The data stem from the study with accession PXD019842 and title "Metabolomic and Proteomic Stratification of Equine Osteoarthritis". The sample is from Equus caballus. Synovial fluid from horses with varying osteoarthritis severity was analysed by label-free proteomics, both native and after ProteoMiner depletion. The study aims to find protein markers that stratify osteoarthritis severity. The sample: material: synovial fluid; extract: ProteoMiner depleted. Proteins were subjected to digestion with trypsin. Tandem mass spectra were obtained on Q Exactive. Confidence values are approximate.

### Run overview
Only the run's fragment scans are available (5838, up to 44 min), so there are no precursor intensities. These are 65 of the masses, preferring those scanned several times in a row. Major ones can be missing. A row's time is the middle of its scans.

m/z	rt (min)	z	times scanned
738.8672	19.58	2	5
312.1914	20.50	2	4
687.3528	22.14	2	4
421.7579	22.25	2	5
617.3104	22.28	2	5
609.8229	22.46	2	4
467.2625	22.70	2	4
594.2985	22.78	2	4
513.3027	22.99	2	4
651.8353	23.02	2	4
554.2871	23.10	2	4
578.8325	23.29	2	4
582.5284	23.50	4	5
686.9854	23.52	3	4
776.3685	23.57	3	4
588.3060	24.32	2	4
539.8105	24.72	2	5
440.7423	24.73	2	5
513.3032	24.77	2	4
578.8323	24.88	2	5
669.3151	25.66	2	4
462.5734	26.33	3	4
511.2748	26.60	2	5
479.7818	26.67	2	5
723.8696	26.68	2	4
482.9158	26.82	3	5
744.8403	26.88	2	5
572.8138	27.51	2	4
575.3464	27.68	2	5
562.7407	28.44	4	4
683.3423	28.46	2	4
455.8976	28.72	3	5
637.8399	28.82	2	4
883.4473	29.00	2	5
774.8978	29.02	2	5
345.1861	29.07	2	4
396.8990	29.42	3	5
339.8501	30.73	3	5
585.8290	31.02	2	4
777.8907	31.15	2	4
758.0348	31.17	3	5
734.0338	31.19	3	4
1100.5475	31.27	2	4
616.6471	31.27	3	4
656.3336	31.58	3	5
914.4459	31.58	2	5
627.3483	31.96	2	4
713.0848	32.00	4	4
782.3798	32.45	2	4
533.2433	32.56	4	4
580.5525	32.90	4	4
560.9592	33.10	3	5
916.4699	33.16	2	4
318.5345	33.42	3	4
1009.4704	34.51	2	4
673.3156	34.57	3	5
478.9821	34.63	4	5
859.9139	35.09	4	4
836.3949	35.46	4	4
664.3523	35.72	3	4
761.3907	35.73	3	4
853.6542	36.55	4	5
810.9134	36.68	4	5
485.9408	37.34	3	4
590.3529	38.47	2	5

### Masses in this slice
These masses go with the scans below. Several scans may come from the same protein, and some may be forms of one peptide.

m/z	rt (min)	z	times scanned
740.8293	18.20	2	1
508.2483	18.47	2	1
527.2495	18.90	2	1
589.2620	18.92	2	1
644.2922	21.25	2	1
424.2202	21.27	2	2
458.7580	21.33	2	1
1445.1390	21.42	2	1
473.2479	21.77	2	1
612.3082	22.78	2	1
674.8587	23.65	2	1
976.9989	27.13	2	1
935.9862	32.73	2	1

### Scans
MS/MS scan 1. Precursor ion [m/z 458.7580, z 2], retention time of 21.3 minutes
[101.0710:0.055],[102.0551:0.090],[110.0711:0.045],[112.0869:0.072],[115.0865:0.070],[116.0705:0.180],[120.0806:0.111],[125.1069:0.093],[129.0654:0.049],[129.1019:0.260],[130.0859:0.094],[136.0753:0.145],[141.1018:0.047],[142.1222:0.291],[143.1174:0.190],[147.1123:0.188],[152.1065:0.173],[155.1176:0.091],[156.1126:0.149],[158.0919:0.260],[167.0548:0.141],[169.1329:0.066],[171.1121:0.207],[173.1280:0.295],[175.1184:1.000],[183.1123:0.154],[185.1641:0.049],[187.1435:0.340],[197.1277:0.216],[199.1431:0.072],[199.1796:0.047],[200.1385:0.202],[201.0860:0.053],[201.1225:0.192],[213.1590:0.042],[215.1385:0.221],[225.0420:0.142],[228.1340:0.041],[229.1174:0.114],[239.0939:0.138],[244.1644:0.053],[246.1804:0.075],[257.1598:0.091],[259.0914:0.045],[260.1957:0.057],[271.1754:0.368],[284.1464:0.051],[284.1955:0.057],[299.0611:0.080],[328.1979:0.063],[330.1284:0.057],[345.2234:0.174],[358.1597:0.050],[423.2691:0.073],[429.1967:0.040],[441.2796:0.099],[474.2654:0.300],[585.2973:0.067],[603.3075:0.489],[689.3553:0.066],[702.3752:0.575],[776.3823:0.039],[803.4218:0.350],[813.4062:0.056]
Candidate: LTVEEAVR
Confidence: 99%
From: Plectin (PLEC, A0A9L0RSR0)
Assigned peaks: y1 (175.1184), y3 (345.2234), y4 (474.2654), y5 (603.3075), y6 (702.3752), y7 (803.4218), b2 (215.1385), y1-NH3 (158.0919), y2-NH3 (257.1598), y3-NH3 (328.1979), y5-H2O (585.2973), b2-H2O (197.1277), a2 (187.1435), internal-AV-CO (143.1174), internal-AV (171.1121), internal-TV-CO (173.1280), internal-TV-H2O (183.1123), internal-EA (201.0860), internal-TV (201.1225), internal-VE (229.1174), internal-EE (259.0914), internal-EEA (330.1284), internal-VEE (358.1597), internal-VEEA (429.1967), immonium E (102.0551), immonium R-NH3 (112.0869)

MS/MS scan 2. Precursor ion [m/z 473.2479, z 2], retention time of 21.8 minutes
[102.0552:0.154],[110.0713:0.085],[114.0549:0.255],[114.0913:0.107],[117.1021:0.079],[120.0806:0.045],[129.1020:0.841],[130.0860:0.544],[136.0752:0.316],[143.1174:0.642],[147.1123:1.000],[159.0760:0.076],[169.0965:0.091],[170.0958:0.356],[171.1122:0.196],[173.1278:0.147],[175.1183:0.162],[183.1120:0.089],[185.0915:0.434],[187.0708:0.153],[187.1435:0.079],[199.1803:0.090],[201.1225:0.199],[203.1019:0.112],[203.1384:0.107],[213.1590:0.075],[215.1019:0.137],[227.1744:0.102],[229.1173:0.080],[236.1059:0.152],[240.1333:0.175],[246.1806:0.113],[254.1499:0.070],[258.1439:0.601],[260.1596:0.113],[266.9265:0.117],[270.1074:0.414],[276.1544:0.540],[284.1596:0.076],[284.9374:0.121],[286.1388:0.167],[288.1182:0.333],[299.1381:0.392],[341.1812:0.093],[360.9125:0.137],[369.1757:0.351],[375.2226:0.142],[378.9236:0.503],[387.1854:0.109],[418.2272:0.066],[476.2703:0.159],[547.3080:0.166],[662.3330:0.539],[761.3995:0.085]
Candidate: [Acetyl]-AAVDATVEK
Confidence: 99%
From: EF-hand domain-containing protein (A0A9L0RYF4)
Assigned peaks: y1 (147.1123), y2 (276.1544), y3 (375.2226), y4 (476.2703), y5 (547.3080), y6 (662.3330), y7 (761.3995), b1 (114.0549), b2 (185.0915), b3 (284.1596), y1-H2O (129.1020), y1-NH3 (130.0860), y2-H2O (258.1439), internal-DAT-H2O (270.1074), internal-AVD (286.1388), internal-DAT (288.1182), internal-VDAT (387.1854), immonium E (102.0552)

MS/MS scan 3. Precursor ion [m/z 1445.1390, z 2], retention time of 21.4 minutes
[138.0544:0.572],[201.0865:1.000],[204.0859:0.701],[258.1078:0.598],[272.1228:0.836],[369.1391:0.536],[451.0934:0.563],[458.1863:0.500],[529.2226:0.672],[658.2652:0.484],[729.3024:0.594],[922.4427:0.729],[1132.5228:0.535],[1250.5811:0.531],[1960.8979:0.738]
Candidate: EAAAEGEAAEPGSPTAAEGEAASAASSTSSPK
Confidence: 90%
From: Myristoylated alanine-rich C-kinase substrate (MARCKS, A0A9L0R1A9)
Assigned peaks: y10 (922.4427), y14 (1250.5811), y22 (1960.8979), b2 (201.0865), b3 (272.1228), b6 (529.2226), b7 (658.2652), b8 (729.3024), internal-AEG (258.1078)

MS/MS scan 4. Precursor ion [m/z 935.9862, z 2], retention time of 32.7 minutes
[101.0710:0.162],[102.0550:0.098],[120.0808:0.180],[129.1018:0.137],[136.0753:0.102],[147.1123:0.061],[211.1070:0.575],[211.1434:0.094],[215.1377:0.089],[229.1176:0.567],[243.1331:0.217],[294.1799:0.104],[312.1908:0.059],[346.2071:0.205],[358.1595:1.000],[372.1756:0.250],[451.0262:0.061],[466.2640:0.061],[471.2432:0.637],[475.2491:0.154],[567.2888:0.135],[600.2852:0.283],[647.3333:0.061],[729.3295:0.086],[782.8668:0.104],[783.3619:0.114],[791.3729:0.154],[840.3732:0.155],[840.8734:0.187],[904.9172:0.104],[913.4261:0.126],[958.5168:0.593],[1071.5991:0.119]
Candidate: [Acetyl]-SVELEEALPLTTAEGAAK
Confidence: 99%
From: H1.10 linker histone (H1-10, A0A9L0RBP9)
Assigned peaks: y1 (147.1123), y4 (346.2071), y5 (475.2491), y7 (647.3333), y10 (958.5168), y11 (1071.5991), b2 (229.1176), b3 (358.1595), b4 (471.2432), b5 (600.2852), b6 (729.3295), y1-H2O (129.1018), b2-H2O (211.1070), a1 (102.0550), internal-LP (211.1434), internal-LT (215.1377), internal-EL (243.1331), internal-PLT-H2O (294.1799), internal-PLT (312.1908), internal-ELE (372.1756)

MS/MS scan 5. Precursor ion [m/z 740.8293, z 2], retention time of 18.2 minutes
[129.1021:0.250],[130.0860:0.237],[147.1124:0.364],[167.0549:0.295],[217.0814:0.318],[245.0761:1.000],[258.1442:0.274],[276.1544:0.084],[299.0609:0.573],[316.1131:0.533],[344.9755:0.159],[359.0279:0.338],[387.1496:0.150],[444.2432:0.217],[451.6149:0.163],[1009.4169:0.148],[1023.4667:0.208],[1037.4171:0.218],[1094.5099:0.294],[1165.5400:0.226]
Candidate: DEAAAGAEAAASPAEK + a sodium ion in place of a proton (+21.982 Da) (site open)
Confidence: 40%
Other contenders: another sequence or form, 60%
From: Myristoylated alanine-rich C-kinase substrate (MARCKS, A0A9L0R1A9), if the peptide is right
Assigned peaks: y1 (147.1124), y2 (276.1544), y4 (444.2432), y11 (1023.4667), y12 (1094.5099), y13 (1165.5400), b2 (245.0761), b3 (316.1131), b4 (387.1496), b12 (1037.4171), y1-H2O (129.1021), y1-NH3 (130.0860), y2-H2O (258.1442), a2 (217.0814), a12 (1009.4169)

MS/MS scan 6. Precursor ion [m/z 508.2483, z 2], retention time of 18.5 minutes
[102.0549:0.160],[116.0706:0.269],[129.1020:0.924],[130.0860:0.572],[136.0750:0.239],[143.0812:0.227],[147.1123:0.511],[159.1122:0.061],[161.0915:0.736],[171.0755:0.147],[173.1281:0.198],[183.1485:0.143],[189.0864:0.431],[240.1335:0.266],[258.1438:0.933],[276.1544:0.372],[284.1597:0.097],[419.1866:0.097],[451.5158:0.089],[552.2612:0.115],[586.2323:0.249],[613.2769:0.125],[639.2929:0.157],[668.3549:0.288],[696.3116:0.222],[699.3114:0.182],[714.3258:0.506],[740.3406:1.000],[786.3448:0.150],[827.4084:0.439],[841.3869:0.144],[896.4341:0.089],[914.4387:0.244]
Candidate: TSLVTSEEK + a sodium ion in place of a proton (+21.982 Da) (site open)
Confidence: 75%
Other contenders: another sequence or form, 25%
Assigned peaks: y1 (147.1123), y2 (276.1544), y6 (714.3258), y7 (827.4084), y8 (914.4387), b2 (189.0864), b7 (740.3406), y1-H2O (129.1020), y1-NH3 (130.0860), y2-H2O (258.1438), y6-H2O (696.3116), y8-H2O (896.4341), b2-H2O (171.0755), b3-H2O (284.1597), a2 (161.0915), immonium E (102.0549)

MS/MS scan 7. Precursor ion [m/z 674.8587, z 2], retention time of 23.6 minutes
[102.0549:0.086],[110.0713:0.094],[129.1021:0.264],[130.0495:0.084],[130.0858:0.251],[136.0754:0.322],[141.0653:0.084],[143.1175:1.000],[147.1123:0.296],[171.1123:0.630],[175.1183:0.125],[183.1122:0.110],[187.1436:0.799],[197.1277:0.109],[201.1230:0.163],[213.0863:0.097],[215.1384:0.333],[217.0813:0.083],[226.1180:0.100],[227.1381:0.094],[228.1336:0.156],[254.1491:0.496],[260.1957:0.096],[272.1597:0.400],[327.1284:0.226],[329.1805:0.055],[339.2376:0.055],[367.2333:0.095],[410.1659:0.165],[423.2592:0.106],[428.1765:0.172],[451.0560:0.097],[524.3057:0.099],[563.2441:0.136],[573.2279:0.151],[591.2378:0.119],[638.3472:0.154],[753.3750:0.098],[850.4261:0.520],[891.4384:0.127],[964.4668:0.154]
Candidate: AVTLNPDNTYIK
Confidence: 99%
From: Interferon induced protein with tetratricopeptide repeats 5 (IFIT5, A0A9L0TSZ4)
Assigned peaks: y1 (147.1123), y2 (260.1957), y3 (423.2592), y4 (524.3057), y5 (638.3472), y6 (753.3750), y7 (850.4261), y8 (964.4668), b2 (171.1123), b3 (272.1597), y1-H2O (129.1021), y1-NH3 (130.0858), b3-H2O (254.1491), b4-H2O (367.2333), a2 (143.1175), internal-VT-H2O (183.1122), internal-TL-CO (187.1436), internal-TL-H2O (197.1277), internal-VT (201.1230), internal-PD (213.0863), internal-TL (215.1384), internal-LN (228.1336), internal-NPD (327.1284), internal-TLN (329.1805), internal-PDNT (428.1765), internal-PDNTY (591.2378), immonium Y (136.0754)

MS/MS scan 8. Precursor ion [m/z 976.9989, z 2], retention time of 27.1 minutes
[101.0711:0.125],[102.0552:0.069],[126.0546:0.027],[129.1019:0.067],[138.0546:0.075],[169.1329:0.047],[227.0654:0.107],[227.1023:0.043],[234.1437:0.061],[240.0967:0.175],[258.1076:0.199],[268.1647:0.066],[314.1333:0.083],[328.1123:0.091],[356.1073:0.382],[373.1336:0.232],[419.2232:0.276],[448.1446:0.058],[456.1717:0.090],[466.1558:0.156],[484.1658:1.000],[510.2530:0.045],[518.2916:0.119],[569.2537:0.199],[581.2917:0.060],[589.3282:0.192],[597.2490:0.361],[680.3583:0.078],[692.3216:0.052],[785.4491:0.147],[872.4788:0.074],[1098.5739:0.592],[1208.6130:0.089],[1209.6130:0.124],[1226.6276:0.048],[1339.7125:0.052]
Candidate: unknown

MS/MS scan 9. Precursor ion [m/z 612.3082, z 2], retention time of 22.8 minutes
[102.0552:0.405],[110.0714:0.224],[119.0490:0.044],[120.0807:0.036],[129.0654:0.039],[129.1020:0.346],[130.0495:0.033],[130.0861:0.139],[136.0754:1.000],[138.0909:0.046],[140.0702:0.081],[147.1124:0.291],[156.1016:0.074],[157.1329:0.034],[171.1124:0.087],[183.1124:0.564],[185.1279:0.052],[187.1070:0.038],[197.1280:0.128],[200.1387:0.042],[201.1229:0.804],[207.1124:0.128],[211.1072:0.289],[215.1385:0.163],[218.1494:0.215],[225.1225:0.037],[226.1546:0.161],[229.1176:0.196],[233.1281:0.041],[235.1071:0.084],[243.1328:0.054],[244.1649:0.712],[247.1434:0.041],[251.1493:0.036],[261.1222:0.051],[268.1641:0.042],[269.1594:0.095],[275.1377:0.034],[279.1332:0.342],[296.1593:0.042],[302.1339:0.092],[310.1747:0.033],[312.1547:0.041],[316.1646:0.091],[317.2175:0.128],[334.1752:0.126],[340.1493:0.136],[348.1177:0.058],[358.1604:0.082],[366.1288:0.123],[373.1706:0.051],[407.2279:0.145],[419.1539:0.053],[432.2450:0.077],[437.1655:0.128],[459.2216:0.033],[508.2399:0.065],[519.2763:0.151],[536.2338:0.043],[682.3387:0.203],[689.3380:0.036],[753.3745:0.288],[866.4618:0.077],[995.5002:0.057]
Candidate: EVEIAYSDVAK
Confidence: 99%
From: Chloride intracellular channel protein (CLIC4, A0A3Q2H514)
Assigned peaks: y1 (147.1124), y2 (218.1494), y3 (317.2175), y4 (432.2450), y5 (519.2763), y6 (682.3387), y7 (753.3745), y8 (866.4618), y9 (995.5002), b2 (229.1176), b3 (358.1604), y1-H2O (129.1020), y1-NH3 (130.0861), y2-H2O (200.1387), b2-H2O (211.1072), b3-H2O (340.1493), a1 (102.0552), a2 (201.1229), internal-IA-CO (157.1329), internal-VA (171.1124), internal-IA (185.1279), internal-AY-CO (207.1124), internal-EI-CO (215.1385), internal-EI-H2O (225.1225), internal-AY (235.1071), internal-EI (243.1328), internal-SDV (302.1339), internal-YSD-H2O (348.1177), internal-YSD (366.1288), internal-SDVA (373.1706), internal-AYSD (437.1655), immonium Y (136.0754)

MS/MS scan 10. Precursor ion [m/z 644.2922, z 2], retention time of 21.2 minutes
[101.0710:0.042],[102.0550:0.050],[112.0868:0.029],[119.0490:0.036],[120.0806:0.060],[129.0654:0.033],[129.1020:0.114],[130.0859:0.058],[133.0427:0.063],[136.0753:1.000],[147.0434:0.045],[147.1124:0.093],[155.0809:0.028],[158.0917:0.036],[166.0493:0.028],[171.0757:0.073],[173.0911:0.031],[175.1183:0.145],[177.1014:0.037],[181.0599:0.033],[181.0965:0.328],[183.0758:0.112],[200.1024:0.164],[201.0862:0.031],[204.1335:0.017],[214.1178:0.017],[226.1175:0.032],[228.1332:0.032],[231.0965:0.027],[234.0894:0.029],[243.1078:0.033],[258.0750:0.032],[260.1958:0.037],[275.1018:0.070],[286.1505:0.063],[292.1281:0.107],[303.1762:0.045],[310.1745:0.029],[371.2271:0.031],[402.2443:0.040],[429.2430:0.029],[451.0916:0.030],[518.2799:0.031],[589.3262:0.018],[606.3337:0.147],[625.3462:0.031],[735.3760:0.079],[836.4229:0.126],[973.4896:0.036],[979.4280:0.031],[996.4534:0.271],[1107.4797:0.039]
Candidate: YQC[Carbamidomethyl]TEGFVQR
Confidence: 99%
From: Aggrecan core protein (ACAN, F7C3C6)
Assigned peaks: y1 (175.1183), y2 (303.1762), y3 (402.2443), y5 (606.3337), y6 (735.3760), y7 (836.4229), y8 (996.4534), b2 (292.1281), y1-NH3 (158.0917), y2-NH3 (286.1505), y8-NH3 (979.4280), y9-NH3 (1107.4797), b2-NH3 (275.1018), internal-VQ (228.1332), internal-TE (231.0965), immonium Q (101.0710), immonium E (102.0550), immonium R-NH3 (112.0868), immonium F (120.0806), immonium C(cam) (133.0427), immonium Y (136.0753)

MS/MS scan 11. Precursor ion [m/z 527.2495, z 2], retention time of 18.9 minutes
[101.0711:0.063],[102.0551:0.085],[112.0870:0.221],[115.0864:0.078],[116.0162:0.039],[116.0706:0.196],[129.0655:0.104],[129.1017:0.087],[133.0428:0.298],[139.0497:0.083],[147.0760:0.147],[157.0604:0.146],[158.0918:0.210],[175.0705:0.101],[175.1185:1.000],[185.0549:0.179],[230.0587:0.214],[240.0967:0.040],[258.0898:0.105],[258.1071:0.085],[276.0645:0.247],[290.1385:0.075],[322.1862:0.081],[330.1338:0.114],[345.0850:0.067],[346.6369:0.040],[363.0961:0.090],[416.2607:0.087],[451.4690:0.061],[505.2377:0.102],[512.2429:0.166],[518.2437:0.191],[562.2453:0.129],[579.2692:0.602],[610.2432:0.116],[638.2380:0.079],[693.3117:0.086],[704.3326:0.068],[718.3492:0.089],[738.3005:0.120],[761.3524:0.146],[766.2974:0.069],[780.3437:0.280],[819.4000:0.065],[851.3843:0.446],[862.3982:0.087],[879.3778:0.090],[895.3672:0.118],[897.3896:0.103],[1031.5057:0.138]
Candidate: SSTGPGEQLR, carrying a sodium ion in place of a proton (+21.982 Da) at an undetermined site
Confidence: 40%
Other contenders: another sequence or form, 60%
From: Cartilage oligomeric matrix protein (COMP, F6U3D3), if the peptide is right
Assigned peaks: y1 (175.1185), y3 (416.2607), b2 (175.0705), b7 (638.2380), b8 (766.2974), b9 (879.3778), y1-NH3 (158.0918), y6-NH3 (704.3326), y7-NH3 (761.3524), y8-NH3 (862.3982), b2-H2O (157.0604), b3-H2O (258.1071), a2 (147.0760), a7 (610.2432), a8 (738.3005), a9 (851.3843), precursor-H2O^2+ (518.2437), immonium Q (101.0711), immonium R-NH3 (112.0870)

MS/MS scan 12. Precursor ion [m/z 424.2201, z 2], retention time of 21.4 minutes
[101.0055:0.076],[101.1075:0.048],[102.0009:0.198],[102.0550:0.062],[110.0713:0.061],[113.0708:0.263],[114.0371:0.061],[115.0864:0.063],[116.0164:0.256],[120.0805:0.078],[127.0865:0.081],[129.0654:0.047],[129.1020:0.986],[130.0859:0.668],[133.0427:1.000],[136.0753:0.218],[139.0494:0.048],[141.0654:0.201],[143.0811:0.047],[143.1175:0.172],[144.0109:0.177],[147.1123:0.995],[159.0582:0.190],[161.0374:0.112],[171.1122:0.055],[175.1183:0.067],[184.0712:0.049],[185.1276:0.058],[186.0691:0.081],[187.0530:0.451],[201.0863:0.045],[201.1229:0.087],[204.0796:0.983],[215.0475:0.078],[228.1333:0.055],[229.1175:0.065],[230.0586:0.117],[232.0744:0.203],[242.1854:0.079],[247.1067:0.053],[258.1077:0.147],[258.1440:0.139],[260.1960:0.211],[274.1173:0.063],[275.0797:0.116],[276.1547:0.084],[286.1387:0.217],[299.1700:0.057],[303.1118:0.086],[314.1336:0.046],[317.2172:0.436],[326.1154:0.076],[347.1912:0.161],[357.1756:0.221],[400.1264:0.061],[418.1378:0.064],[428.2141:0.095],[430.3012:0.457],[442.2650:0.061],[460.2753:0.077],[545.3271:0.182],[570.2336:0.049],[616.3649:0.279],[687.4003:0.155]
Candidate: C[Carbamidomethyl]AADLGLK
Confidence: 99%
From: Histidine triad nucleotide binding protein 1 (HINT1, F6VIV2)
Assigned peaks: y1 (147.1123), y2 (260.1960), y3 (317.2172), y4 (430.3012), y5 (545.3271), y6 (616.3649), y7 (687.4003), b2 (232.0744), b3 (303.1118), b4 (418.1378), y1-H2O (129.1020), y1-NH3 (130.0859), y2-H2O (242.1854), b4-H2O (400.1264), b6-H2O (570.2336), a1 (133.0427), a2 (204.0796), internal-AA-CO (115.0864), internal-AA (143.0811), internal-LG-CO (143.1175), internal-LG (171.1122), internal-DL-CO (201.1229), internal-DL (229.1175), internal-AAD (258.1077), internal-DLG (286.1387), internal-ADLG (357.1756), immonium K (101.1075)

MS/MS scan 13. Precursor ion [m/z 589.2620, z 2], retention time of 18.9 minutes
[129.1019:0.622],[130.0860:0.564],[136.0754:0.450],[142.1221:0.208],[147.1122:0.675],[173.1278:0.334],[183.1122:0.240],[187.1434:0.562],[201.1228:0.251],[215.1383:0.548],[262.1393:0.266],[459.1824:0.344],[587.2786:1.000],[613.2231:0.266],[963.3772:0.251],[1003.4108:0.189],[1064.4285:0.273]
Candidate: ITC[Carbamidomethyl]TDPASYK with a sodium ion in place of a proton (+21.982 Da); the site is not settled
Confidence: 40%
Other contenders: another sequence or form, 60%
From: Aggrecan core protein (ACAN, F7C3C6), if the peptide is right
Assigned peaks: y1 (147.1122), y8 (963.3772), y9 (1064.4285), b2 (215.1383), b5 (613.2231), y1-H2O (129.1019), y1-NH3 (130.0860), a2 (187.1434), immonium Y (136.0754)

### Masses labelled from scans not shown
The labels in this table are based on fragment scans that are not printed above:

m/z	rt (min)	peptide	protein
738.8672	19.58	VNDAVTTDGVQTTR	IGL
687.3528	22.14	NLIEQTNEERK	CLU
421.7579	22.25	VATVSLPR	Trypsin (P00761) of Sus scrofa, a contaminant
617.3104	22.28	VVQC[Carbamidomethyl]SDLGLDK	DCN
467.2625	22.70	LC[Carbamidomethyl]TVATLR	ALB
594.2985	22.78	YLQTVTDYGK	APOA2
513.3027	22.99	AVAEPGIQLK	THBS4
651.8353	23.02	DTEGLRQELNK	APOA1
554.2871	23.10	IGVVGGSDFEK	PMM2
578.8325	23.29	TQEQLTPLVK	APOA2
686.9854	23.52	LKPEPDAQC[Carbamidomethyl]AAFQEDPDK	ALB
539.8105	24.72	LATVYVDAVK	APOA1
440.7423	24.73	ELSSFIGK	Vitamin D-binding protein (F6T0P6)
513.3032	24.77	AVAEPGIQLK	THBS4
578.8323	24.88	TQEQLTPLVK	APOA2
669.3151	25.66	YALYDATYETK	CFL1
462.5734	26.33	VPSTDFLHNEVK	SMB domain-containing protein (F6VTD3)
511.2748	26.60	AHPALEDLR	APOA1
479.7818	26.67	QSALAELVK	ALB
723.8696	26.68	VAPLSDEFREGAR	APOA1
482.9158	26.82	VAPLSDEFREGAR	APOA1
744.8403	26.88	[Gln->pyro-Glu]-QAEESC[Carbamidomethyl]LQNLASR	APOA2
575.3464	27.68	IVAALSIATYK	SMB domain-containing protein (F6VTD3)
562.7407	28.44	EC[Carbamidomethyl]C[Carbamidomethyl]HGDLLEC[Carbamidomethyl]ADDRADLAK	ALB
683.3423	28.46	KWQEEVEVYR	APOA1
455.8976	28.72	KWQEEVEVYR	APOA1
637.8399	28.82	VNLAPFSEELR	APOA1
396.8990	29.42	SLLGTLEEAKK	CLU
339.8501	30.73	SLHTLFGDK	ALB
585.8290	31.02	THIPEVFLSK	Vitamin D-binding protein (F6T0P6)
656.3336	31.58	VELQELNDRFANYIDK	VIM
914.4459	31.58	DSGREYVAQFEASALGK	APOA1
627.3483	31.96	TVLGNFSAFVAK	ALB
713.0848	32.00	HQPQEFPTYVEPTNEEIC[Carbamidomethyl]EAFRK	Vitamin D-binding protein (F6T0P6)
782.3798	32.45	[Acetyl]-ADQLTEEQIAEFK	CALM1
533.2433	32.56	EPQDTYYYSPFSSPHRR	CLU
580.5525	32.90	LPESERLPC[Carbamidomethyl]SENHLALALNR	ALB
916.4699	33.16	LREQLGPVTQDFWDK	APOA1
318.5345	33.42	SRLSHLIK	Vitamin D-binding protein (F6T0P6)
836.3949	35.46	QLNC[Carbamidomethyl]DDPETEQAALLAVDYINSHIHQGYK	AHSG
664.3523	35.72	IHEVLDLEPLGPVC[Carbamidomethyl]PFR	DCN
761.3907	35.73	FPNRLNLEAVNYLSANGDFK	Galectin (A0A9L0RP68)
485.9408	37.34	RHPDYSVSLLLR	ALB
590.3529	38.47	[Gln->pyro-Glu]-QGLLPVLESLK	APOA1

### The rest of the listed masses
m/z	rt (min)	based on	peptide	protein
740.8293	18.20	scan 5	DEAAAGAEAAASPAEK and a sodium ion in place of a proton (+21.982 Da), position not fixed by the fragments (only a guess)	MARCKS, if the peptide is right
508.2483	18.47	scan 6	TSLVTSEEK + a sodium ion in place of a proton (+21.982 Da) (site open) (uncertain)	-
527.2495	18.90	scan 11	SSTGPGEQLR with a sodium ion in place of a proton (+21.982 Da); the site is not settled (only a guess)	COMP, if the peptide is right
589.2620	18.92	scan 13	ITC[Carbamidomethyl]TDPASYK and a sodium ion in place of a proton (+21.982 Da), position not fixed by the fragments (only a guess)	ACAN, if the peptide is right
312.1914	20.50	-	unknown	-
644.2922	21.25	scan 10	YQC[Carbamidomethyl]TEGFVQR	ACAN
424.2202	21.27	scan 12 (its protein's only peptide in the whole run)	C[Carbamidomethyl]AADLGLK	HINT1 (rests on one peptide)
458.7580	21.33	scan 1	LTVEEAVR	PLEC
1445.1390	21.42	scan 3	EAAAEGEAAEPGSPTAAEGEAASAASSTSSPK	MARCKS
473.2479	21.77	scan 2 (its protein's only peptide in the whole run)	[Acetyl]-AAVDATVEK	EF-hand domain-containing protein (A0A9L0RYF4) (rests on one peptide)
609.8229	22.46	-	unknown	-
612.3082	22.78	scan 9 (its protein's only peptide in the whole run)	EVEIAYSDVAK	CLIC4 (rests on one peptide)
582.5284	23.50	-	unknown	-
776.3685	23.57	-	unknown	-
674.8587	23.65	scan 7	AVTLNPDNTYIK	IFIT5
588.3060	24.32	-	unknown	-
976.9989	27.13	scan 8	unknown	-
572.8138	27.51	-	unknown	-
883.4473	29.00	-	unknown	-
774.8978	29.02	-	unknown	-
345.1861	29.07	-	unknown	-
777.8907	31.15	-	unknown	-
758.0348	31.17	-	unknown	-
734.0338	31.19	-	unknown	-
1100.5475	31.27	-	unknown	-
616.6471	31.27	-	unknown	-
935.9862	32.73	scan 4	[Acetyl]-SVELEEALPLTTAEGAAK	H1-10
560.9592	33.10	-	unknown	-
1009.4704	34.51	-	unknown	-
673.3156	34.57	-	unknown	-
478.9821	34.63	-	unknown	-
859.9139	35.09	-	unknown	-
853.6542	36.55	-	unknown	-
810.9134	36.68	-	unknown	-